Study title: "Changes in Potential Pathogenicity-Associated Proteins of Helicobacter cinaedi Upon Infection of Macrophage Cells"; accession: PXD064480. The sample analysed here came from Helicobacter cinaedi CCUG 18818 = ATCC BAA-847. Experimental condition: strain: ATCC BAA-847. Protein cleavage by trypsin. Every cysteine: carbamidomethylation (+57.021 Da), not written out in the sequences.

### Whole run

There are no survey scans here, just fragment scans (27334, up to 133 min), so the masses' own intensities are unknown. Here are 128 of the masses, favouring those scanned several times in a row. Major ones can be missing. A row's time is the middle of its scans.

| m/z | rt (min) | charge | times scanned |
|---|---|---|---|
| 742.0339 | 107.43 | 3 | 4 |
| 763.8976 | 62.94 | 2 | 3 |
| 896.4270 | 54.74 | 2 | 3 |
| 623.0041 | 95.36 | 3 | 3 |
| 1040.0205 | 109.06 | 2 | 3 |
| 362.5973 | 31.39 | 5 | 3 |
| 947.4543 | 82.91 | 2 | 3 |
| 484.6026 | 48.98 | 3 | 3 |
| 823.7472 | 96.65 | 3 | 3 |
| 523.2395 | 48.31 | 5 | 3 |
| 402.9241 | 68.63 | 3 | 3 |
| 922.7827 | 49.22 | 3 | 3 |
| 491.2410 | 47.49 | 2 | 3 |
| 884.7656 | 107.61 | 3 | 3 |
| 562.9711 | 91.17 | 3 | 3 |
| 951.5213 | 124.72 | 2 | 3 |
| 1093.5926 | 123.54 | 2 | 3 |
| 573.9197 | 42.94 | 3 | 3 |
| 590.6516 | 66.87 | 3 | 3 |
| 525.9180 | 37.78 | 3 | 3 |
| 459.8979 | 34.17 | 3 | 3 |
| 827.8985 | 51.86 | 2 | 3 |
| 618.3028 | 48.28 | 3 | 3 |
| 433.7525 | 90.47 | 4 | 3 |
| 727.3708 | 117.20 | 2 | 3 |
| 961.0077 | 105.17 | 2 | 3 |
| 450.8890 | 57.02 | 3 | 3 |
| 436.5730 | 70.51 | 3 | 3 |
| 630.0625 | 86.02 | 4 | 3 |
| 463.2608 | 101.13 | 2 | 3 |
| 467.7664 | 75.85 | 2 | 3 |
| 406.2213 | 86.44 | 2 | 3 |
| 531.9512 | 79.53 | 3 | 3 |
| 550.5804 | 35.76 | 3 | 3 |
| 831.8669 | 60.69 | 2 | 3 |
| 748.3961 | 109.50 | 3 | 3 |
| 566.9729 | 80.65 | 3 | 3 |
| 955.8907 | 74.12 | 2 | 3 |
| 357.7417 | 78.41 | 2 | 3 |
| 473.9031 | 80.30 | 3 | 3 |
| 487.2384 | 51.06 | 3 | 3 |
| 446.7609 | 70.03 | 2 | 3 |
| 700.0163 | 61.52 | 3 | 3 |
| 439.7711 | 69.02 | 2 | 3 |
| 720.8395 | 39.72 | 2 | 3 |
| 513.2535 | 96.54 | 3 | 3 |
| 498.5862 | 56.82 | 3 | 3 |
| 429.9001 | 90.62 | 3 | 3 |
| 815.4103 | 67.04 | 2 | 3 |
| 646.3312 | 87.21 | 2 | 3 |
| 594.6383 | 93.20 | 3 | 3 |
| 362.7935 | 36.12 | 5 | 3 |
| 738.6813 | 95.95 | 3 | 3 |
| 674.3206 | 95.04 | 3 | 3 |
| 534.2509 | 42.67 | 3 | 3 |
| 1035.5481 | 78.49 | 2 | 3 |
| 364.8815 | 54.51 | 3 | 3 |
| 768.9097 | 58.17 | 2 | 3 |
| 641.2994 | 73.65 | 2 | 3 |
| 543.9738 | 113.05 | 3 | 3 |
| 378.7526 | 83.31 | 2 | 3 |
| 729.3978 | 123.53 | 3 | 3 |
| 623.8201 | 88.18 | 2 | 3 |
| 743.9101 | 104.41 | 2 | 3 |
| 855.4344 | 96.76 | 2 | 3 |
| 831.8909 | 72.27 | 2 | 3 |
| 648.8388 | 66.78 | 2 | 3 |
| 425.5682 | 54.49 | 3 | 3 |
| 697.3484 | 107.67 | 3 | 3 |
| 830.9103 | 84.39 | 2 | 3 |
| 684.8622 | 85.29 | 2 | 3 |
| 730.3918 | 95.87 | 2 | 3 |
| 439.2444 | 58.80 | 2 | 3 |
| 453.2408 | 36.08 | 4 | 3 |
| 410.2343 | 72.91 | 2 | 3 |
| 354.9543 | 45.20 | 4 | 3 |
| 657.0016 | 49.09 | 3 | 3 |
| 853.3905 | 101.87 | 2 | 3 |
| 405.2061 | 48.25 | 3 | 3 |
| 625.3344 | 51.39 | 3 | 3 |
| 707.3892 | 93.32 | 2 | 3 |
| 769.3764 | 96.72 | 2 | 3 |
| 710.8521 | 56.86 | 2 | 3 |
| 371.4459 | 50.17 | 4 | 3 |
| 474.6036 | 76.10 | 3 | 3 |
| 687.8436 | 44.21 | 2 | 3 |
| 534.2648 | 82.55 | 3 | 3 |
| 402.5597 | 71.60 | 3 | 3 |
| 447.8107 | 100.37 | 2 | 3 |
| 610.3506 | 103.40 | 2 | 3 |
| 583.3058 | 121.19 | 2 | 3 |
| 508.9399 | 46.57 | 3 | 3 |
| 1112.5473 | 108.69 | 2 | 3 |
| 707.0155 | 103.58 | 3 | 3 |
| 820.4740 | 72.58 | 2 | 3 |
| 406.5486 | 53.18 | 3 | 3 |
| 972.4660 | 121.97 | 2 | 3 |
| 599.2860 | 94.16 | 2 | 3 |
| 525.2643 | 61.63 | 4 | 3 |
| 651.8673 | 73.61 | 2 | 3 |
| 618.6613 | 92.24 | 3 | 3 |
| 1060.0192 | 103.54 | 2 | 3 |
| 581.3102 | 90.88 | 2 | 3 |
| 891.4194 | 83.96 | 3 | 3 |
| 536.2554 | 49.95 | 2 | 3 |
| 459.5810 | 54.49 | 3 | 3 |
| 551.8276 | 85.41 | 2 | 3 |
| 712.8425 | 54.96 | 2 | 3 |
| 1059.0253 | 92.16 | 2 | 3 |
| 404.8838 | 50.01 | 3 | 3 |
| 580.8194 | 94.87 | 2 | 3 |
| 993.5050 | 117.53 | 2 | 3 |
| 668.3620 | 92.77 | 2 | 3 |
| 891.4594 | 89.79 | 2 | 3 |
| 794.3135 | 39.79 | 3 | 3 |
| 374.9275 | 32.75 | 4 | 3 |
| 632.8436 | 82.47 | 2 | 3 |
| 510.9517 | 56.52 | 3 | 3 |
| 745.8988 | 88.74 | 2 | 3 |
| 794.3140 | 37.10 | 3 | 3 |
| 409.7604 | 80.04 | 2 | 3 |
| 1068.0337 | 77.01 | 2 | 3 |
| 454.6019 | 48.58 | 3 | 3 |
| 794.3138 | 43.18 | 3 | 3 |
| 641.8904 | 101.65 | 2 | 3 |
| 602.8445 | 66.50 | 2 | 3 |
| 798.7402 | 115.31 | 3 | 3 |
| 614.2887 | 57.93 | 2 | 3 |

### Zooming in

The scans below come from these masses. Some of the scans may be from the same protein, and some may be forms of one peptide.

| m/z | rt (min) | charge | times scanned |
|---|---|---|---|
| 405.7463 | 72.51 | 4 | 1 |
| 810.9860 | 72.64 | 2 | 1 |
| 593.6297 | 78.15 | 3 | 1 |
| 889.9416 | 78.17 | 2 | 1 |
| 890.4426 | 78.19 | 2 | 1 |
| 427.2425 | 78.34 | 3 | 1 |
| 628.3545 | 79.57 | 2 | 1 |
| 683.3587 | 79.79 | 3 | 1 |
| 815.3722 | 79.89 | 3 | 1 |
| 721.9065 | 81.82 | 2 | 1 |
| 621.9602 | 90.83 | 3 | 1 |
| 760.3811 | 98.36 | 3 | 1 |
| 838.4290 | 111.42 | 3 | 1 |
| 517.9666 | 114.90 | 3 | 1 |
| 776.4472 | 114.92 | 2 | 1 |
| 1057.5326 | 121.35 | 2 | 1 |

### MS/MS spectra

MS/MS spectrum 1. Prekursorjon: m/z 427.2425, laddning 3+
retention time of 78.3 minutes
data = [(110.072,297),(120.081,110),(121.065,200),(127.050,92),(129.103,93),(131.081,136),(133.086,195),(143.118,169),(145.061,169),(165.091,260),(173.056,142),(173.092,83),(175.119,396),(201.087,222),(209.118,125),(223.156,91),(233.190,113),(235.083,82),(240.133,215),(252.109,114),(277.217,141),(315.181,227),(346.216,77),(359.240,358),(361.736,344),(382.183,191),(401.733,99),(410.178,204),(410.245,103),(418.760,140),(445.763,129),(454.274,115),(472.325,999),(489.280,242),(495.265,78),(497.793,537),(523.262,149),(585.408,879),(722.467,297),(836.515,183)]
Peptide candidates: {"DGLSANHILAIR": "firm"}
Protein: Homoserine dehydrogenase (hom, A0AAI8MMZ2)
Assignments: 110.072 (Imm-H); 145.061 (a(2)); 173.056 (b(2)); 175.119 (y(1)); 252.109 (internal NH); 359.240 (y(3)); 361.736 (y(6)^2); 410.178 (internal SANH); 410.245 (y(7)-NH3^2); 418.760 (y(7)^2); 445.763 (y(8)-NH3^2); 454.274 (y(8)^2); 472.325 (y(4)); 489.280 (y(9)-NH3^2); 497.793 (y(9)^2); 585.408 (y(5)); 722.467 (y(6)); 836.515 (y(7))

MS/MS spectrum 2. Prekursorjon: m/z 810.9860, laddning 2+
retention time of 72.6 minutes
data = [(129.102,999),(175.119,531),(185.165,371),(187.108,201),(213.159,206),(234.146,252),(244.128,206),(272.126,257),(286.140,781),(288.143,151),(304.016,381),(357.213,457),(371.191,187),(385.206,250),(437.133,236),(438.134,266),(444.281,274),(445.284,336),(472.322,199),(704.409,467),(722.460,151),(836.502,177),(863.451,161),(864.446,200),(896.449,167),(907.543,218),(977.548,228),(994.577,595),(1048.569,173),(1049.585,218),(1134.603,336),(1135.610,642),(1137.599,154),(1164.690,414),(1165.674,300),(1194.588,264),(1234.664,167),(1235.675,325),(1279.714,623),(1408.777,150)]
Peptide candidates: {"VLKDGLSANHILAIR selected as M+1": "firm"}
Protein: Homoserine dehydrogenase (hom, A0AAI8MMZ2)
Assignments: 175.119 (y(1)); 185.165 (a(2)); 213.159 (b(2)); 286.140 (internal DGL); 357.213 (b(7)^2); 472.322 (y(4)); 704.409 (y(13)^2); 722.460 (y(6)); 836.502 (y(7)); 907.543 (y(8)); 977.548 (y(9)-NH3); 994.577 (y(9)); 1164.690 (y(11)); 1279.714 (y(12))

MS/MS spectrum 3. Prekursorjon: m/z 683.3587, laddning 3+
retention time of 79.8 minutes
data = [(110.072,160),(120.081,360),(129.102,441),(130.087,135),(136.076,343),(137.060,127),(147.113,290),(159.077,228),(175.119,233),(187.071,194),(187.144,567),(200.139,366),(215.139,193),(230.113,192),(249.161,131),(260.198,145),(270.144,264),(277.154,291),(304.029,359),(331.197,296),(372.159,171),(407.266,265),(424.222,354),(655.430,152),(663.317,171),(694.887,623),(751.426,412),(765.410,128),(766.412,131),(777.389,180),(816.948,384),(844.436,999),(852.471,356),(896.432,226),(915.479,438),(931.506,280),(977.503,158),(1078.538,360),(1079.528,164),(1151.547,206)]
Peptide candidates: {"GESAAMLGFSRPLEEGKLR": "good"}
Protein: Homoserine dehydrogenase (hom, A0AAI8MMZ2)
Assignments: 120.081 (Imm-F); 159.077 (a(2)); 175.119 (y(1)); 187.071 (b(2)); 200.139 (y(3)-NH3^2); 230.113 (internal SAA); 694.887 (y(12)^2); 751.426 (y(13)^2); 816.948 (y(14)^2); 852.471 (y(15)^2); 931.506 (y(17)^2)

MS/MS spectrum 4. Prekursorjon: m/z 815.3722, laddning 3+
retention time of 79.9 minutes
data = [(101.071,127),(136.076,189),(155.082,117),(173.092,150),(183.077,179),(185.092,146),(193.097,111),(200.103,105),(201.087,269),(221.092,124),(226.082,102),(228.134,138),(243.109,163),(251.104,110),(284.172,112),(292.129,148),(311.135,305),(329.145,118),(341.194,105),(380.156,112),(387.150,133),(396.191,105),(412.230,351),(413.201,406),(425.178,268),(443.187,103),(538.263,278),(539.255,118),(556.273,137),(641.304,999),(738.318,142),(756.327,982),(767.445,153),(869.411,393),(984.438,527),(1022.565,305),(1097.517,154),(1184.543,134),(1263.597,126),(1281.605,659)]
Peptide candidates: {"EAQNLGYAEADPSLDIN(deam)GGDAGHK selected as M+1": "good"}
Protein: Homoserine dehydrogenase (hom, A0AAI8MMZ2)
Assignments: 101.071 (Imm-Q); 136.076 (Imm-Y); 173.092 (a(2)); 183.077 (b(2)-H2O); 185.092 (internal PS); 193.097 (internal GY-CO); 200.103 (internal AQ); 201.087 (b(2)); 221.092 (internal GY); 228.134 (internal NL); 243.109 (internal QN); 284.172 (y(2)); 292.129 (internal GYA); 311.135 (b(3)-H2O); 329.145 (b(3)); 341.194 (y(3)); 387.150 (internal AEAD); 412.230 (y(4)); 413.201 (internal DPSL); 425.178 (b(4)-H2O); 443.187 (b(4)); 538.263 (b(5)-H2O); 556.273 (b(5)); 641.304 (y(7)); 738.318 (y(8)-H2O); 756.327 (y(8)); 869.411 (y(9)); 984.438 (y(10)); 1097.517 (y(11)); 1263.597 (y(13)-H2O); 1281.605 (y(13))

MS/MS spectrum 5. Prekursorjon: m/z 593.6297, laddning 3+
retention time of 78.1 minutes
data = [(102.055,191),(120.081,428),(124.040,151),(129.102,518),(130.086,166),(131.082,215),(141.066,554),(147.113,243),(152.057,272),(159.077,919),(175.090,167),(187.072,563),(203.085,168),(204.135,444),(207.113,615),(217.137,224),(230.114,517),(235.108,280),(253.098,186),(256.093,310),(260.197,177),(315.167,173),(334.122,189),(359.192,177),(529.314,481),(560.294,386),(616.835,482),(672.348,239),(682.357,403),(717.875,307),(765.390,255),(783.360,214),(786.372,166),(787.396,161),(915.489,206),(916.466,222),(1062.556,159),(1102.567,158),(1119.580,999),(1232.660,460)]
Compared with scan 3, the neutral mass is about 269.19 Da lighter. The peaks in common include scan 3's b(2). Shifted by that mass, divided by the ion's charge: that scan's y(12)^2 to 560.294 (y(10)^2 here), y(13)^2 to 616.835 (y(11)^2 here), y(14)^2 to 682.357 (y(12)^2 here), y(15)^2 to 717.875 (y(13)^2 here).
Peptide candidates: {"GESAAMLGFSRPLEEGK": "firm"}
Protein: Homoserine dehydrogenase (hom, A0AAI8MMZ2)
Assignments: 102.055 (Imm-E); 120.081 (Imm-F); 129.102 (y(1)-H2O); 130.086 (y(1)-NH3); 147.113 (y(1)); 159.077 (a(2)); 175.090 (internal AM-CO); 187.072 (b(2)); 203.085 (internal AM); 204.135 (y(2)); 207.113 (internal FS-CO); 230.114 (internal SAA); 235.108 (internal FS); 256.093 (b(3)-H2O); 315.167 (y(3)-H2O); 560.294 (y(10)^2); 616.835 (y(11)^2); 682.357 (y(12)^2); 717.875 (y(13)^2); 915.489 (y(8)); 1062.556 (y(9)); 1119.580 (y(10)); 1232.660 (y(11))

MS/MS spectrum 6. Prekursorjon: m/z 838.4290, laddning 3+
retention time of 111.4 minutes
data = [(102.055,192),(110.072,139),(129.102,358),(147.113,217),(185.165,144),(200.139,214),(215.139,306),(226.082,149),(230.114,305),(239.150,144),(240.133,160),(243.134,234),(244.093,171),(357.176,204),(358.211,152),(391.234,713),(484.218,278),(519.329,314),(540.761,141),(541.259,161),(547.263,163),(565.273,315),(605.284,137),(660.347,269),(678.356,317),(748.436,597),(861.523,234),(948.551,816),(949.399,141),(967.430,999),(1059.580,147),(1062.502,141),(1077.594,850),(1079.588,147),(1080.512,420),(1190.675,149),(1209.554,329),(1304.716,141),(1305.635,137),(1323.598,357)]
Peptide candidates: {"EINHALCELENIESITQKPFK": "firm"}
Protein: Homoserine dehydrogenase (hom, A0AAI8MMZ2)
Assignments: 102.055 (a(1)); 110.072 (Imm-H); 129.102 (y(1)-H2O); 147.113 (y(1)); 215.139 (a(2)); 226.082 (internal EN-H2O); 230.114 (internal TQ); 243.134 (b(2)); 244.093 (internal EN); 357.176 (b(3)); 358.211 (internal TQK); 391.234 (y(3)); 484.218 (b(8)^2); 519.329 (y(4)); 540.761 (b(9)^2); 541.259 (b(9)^2 iso1); 547.263 (b(5)-H2O); 565.273 (b(5)); 605.284 (b(10)^2); 660.347 (b(6)-H2O); 678.356 (b(6)); 748.436 (y(6)); 861.523 (y(7)); 948.551 (y(8)); 967.430 (b(8)); 1059.580 (y(9)-H2O); 1062.502 (b(9)-H2O); 1077.594 (y(9)); 1080.512 (b(9)); 1190.675 (y(10)); 1209.554 (b(10)); 1304.716 (y(11)); 1323.598 (b(11))

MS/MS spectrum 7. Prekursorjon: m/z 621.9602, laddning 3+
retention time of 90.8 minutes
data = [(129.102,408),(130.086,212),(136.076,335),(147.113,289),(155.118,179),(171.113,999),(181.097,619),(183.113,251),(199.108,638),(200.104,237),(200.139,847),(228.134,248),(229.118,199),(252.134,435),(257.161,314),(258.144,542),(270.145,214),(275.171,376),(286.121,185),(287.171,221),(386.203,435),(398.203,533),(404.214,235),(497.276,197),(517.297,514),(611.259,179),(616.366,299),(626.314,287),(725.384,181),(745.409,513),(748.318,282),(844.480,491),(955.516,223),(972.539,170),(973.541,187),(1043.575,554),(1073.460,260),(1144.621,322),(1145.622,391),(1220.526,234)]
Peptide candidates: {"NIATMLFSTHHCFER": "good"}
Protein: Homoserine dehydrogenase (hom, A0AAI8MMZ2)
Assignments: 200.139 (a(2)); 228.134 (b(2)); 611.259 (y(4)); 748.318 (y(5)); 1073.460 (y(8)); 1220.526 (y(9))

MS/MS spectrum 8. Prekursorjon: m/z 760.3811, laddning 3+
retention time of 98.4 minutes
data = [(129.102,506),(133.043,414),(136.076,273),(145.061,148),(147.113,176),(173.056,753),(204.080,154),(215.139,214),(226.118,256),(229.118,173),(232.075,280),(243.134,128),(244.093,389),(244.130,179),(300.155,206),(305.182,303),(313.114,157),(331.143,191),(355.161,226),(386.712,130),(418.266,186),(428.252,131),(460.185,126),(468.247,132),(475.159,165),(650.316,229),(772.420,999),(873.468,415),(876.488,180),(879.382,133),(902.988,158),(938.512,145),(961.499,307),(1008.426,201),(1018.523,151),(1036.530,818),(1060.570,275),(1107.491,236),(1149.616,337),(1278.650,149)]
Peptide candidates: {"NGACAVEIADKIYTPQEISAK selected as M+1": "good"}
Protein: Chaperone protein DnaK (dnaK, A0AAI8MM49)
Assignments: 129.102 (y(1)-H2O); 133.043 (Imm-C(cam)); 136.076 (Imm-Y); 147.113 (y(1)); 300.155 (internal AVE); 305.182 (y(3)); 331.143 (internal CAV); 355.161 (internal PQE); 386.712 (y(7)^2); 418.266 (y(4)); 428.252 (internal IADK); 460.185 (internal CAVE); 468.247 (internal PQEI); 772.420 (y(7)); 873.468 (y(8)); 902.988 (y(16)^2); 938.512 (y(17)^2); 1018.523 (y(18)^2); 1036.530 (y(9)); 1149.616 (y(10))

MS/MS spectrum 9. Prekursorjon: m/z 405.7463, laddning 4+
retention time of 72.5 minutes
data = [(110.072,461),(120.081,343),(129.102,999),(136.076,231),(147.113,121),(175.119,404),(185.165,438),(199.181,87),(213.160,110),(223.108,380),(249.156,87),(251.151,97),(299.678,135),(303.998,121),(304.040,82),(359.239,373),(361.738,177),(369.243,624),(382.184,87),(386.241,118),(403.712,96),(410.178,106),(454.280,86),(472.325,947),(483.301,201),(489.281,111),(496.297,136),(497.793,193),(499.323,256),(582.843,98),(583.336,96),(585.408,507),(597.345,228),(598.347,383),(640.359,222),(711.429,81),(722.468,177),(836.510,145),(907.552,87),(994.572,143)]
Relative to scan 1, this peptide measures about 340.25 Da heavier. Shared peaks include that scan's y(3), y(4), y(5), y(6), y(6)^2, y(7), y(8)^2 and y(9)^2.
Peptide candidates: {"VLKDGLSANHILAIR": "firm"}
Protein: Homoserine dehydrogenase (hom, A0AAI8MMZ2)
Assignments: 110.072 (Imm-H); 175.119 (y(1)); 185.165 (a(2)); 213.160 (b(2)); 251.151 (internal HI); 359.239 (y(3)); 361.738 (y(6)^2); 410.178 (internal SANH); 454.280 (y(8)^2); 472.325 (y(4)); 489.281 (y(9)-NH3^2); 497.793 (y(9)^2); 582.843 (y(11)^2); 585.408 (y(5)); 640.359 (y(12)^2); 722.468 (y(6)); 836.510 (y(7)); 907.552 (y(8)); 994.572 (y(9))

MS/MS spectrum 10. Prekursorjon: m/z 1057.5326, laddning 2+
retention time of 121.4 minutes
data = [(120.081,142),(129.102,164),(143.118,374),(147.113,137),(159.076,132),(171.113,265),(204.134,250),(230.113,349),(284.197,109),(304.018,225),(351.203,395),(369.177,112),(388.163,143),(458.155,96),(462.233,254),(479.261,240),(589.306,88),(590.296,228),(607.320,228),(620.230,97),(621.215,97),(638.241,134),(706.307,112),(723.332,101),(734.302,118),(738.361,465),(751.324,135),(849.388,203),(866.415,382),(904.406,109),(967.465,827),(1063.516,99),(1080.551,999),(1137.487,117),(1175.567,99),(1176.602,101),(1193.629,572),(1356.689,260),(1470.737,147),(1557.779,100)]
Peptide candidates: {"GILN(deam)GTSNYILTQMQQFGK": "good"}
Protein: Homoserine dehydrogenase (hom, A0AAI8MMZ2)
Assignments: 120.081 (Imm-F); 129.102 (y(1)-H2O); 143.118 (a(2)); 147.113 (y(1)); 159.076 (internal GT); 171.113 (b(2)); 204.134 (y(2)); 230.113 (internal TQ); 284.197 (b(3)); 351.203 (y(3)); 388.163 (internal QMQ); 462.233 (y(4)-NH3); 479.261 (y(4)); 590.296 (y(5)-NH3); 607.320 (y(5)); 738.361 (y(6)); 849.388 (y(7)-NH3); 866.415 (y(7)); 904.406 (b(9)-NH3); 967.465 (y(8)); 1063.516 (y(9)-NH3); 1080.551 (y(9)); 1176.602 (y(10)-NH3); 1193.629 (y(10)); 1356.689 (y(11)); 1470.737 (y(12)); 1557.779 (y(13))

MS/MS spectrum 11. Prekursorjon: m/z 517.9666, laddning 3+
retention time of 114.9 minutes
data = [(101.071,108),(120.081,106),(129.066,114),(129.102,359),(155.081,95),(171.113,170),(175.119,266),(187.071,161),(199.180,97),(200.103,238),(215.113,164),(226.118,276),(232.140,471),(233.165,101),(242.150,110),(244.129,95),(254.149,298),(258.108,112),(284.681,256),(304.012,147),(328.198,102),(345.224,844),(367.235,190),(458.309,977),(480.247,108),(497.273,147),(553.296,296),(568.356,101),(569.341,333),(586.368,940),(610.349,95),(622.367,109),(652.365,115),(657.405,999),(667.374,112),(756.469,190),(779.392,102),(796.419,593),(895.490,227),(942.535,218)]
Peptide candidates: {"DKPGVLGEVAQILGR": "good"}
Protein: Homoserine dehydrogenase (hom, A0AAI8MMZ2)
Assignments: 101.071 (Imm-Q); 155.081 (internal PG); 171.113 (internal LG); 175.119 (y(1)); 187.071 (internal GE); 200.103 (internal AQ); 215.113 (y(2)-NH3); 226.118 (b(2)-H2O); 232.140 (y(2)); 242.150 (internal QI); 244.129 (b(2)); 254.149 (internal PGV); 328.198 (y(3)-NH3); 345.224 (y(3)); 367.235 (internal PGVL); 458.309 (y(4)); 480.247 (b(5)-NH3); 497.273 (b(5)); 553.296 (internal PGVLGE); 569.341 (y(5)-NH3); 586.368 (y(5)); 610.349 (b(6)); 652.365 (b(13)-NH3^2); 657.405 (y(6)); 667.374 (b(7)); 756.469 (y(7)); 779.392 (b(8)-NH3); 796.419 (b(8)); 895.490 (b(9)); 942.535 (y(9))

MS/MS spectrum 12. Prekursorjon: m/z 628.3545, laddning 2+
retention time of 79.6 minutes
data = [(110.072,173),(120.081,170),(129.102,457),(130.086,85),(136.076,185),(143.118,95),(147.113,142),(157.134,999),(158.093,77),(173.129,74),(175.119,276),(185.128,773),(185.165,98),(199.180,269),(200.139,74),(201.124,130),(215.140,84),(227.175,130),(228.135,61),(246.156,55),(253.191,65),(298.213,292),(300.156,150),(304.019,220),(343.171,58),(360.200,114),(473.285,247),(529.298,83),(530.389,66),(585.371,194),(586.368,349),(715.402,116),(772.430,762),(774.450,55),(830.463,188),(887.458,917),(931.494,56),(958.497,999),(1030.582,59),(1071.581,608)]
Peptide candidates: {"AILAN(deam)GEIINAR": "firm"}
Protein: Homoserine dehydrogenase (hom, A0AAI8MMZ2)
Assignments: 157.134 (a(2)); 158.093 (y(1)-NH3); 175.119 (y(1)); 185.128 (b(2)); 199.180 (internal IL-CO); 200.139 (internal IN-CO); 227.175 (internal IL); 228.135 (internal IN); 246.156 (y(2)); 298.213 (b(3)); 300.156 (internal LAN(deam)); 343.171 (y(3)-NH3); 360.200 (y(3)); 473.285 (y(4)); 586.368 (y(5)); 772.430 (y(7)); 887.458 (y(8)); 958.497 (y(9)); 1071.581 (y(10))

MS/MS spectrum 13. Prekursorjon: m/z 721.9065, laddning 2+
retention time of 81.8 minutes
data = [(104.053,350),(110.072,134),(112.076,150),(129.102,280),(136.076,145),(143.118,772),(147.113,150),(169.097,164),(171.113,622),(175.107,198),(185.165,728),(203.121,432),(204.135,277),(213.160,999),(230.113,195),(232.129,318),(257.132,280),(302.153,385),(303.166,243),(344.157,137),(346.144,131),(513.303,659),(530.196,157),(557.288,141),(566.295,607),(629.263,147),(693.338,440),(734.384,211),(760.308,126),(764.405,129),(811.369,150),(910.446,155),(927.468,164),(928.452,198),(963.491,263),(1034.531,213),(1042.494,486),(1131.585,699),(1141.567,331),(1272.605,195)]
Peptide candidates: unknown

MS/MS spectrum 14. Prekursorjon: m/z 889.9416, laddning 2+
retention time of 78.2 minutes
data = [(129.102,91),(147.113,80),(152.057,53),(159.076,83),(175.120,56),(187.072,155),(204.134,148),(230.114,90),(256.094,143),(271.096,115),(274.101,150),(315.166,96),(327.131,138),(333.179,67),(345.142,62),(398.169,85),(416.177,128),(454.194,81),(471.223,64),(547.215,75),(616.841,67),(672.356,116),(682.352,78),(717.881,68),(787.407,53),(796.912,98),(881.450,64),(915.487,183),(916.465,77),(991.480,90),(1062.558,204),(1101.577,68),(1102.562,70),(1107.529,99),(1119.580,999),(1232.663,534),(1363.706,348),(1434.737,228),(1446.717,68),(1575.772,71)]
The same neutral mass as scan 5, at another charge and at about the same time. Recurring here: scan 5's y(2), y(8), y(9), y(10), y(11), y(11)^2, y(12)^2 and y(13)^2.
Peptide candidates: {"GESAAMLGFSRPLEEGK": "firm"}
Protein: Homoserine dehydrogenase (hom, A0AAI8MMZ2)
Assignments: 129.102 (y(1)-H2O); 147.113 (y(1)); 159.076 (a(2)); 187.072 (b(2)); 204.134 (y(2)); 230.114 (internal SAA); 256.094 (b(3)-H2O); 274.101 (b(3)); 315.166 (y(3)-H2O); 327.131 (b(4)-H2O); 333.179 (y(3)); 345.142 (b(4)); 398.169 (b(5)-H2O); 416.177 (b(5)); 547.215 (b(6)); 616.841 (y(11)^2); 672.356 (y(6)); 682.352 (y(12)^2); 717.881 (y(13)^2); 796.912 (y(15)^2); 915.487 (y(8)); 1062.558 (y(9)); 1101.577 (y(10)-H2O); 1102.562 (y(10)-NH3); 1107.529 (b(11)); 1119.580 (y(10)); 1232.663 (y(11)); 1363.706 (y(12)); 1434.737 (y(13)); 1446.717 (b(14)); 1575.772 (b(15))

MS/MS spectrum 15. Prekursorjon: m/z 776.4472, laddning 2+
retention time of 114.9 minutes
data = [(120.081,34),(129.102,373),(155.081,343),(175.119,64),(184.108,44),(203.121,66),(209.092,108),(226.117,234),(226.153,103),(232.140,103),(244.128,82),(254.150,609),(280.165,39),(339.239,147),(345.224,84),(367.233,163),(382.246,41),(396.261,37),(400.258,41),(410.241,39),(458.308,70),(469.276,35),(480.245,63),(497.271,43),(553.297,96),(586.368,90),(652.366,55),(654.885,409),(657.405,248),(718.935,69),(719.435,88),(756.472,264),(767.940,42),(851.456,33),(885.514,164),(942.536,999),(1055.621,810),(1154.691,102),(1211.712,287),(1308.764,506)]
The same neutral mass as scan 11, at another charge and at about the same time. Recurring here: scan 11's y(1), y(2), y(3), y(4), y(5), y(6), y(7) and y(9).
Peptide candidates: {"DKPGVLGEVAQILGR": "firm"}
Protein: Homoserine dehydrogenase (hom, A0AAI8MMZ2)
Assignments: 155.081 (internal PG); 175.119 (y(1)); 226.117 (b(2)-H2O); 226.153 (internal KP); 232.140 (y(2)); 244.128 (b(2)); 254.150 (internal PGV); 345.224 (y(3)); 367.233 (internal PGVL); 382.246 (internal KPGV); 458.308 (y(4)); 469.276 (a(5)); 480.245 (b(5)-NH3); 497.271 (b(5)); 553.297 (internal PGVLGE); 586.368 (y(5)); 652.366 (b(13)-NH3^2); 654.885 (y(13)^2); 657.405 (y(6)); 718.935 (y(14)^2); 719.435 (y(14)^2 iso1); 756.472 (y(7)); 885.514 (y(8)); 942.536 (y(9)); 1055.621 (y(10)); 1154.691 (y(11)); 1211.712 (y(12)); 1308.764 (y(13))

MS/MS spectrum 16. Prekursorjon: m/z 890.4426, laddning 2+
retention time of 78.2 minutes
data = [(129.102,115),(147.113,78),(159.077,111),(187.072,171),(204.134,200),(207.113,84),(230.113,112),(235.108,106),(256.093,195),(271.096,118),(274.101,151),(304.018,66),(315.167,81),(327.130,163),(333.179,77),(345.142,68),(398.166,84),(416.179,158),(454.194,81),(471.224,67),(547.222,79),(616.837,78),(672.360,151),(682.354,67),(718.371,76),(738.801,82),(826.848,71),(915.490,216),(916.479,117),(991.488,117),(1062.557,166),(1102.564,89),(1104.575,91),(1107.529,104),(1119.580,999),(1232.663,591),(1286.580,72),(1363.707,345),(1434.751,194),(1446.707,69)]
Peptide candidates: {"GESAAMLGFSRPLEEGK selected as M+1": "firm"}
Protein: Homoserine dehydrogenase (hom, A0AAI8MMZ2)
Assignments: 129.102 (y(1)-H2O); 147.113 (y(1)); 159.077 (a(2)); 187.072 (b(2)); 204.134 (y(2)); 207.113 (internal FS-CO); 230.113 (internal SAA); 235.108 (internal FS); 256.093 (b(3)-H2O); 274.101 (b(3)); 315.167 (y(3)-H2O); 327.130 (b(4)-H2O); 333.179 (y(3)); 345.142 (b(4)); 398.166 (b(5)-H2O); 416.179 (b(5)); 547.222 (b(6)); 616.837 (y(11)^2); 672.360 (y(6)); 682.354 (y(12)^2); 915.490 (y(8)); 1062.557 (y(9)); 1102.564 (y(10)-NH3); 1107.529 (b(11)); 1119.580 (y(10)); 1232.663 (y(11)); 1363.707 (y(12)); 1434.751 (y(13)); 1446.707 (b(14))

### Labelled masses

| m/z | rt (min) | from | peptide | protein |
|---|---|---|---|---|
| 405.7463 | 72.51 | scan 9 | VLKDGLSANHILAIR | hom |
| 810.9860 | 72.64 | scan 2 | VLKDGLSANHILAIR selected as M+1 | hom |
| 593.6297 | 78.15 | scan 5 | GESAAMLGFSRPLEEGK | hom |
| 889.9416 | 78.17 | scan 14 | GESAAMLGFSRPLEEGK | hom |
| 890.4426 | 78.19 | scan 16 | GESAAMLGFSRPLEEGK selected as M+1 | hom |
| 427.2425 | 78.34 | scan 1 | DGLSANHILAIR | hom |
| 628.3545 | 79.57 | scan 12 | AILAN(deam)GEIINAR | hom |
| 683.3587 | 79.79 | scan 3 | GESAAMLGFSRPLEEGKLR | hom |
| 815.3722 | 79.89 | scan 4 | EAQNLGYAEADPSLDIN(deam)GGDAGHK selected as M+1 | hom |
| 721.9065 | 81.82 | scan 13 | unknown | - |
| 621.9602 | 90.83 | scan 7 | NIATMLFSTHHCFER | hom |
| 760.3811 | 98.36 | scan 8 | NGACAVEIADKIYTPQEISAK selected as M+1 | dnaK |
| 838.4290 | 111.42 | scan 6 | EINHALCELENIESITQKPFK | hom |
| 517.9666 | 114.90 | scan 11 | DKPGVLGEVAQILGR | hom |
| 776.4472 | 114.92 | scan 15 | DKPGVLGEVAQILGR | hom |
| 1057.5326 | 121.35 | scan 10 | GILN(deam)GTSNYILTQMQQFGK | hom |

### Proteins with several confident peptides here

- Scans 1, 2, 3, 4, 5, 6, 7, 9, 10, 11, 12, 14, 15 and 16: 10 peptides of Homoserine dehydrogenase (hom, A0AAI8MMZ2). These scans cover residues 21-32, 142-175, 183-206, 321-339, 358-372 and 389-424 of its 432 residues.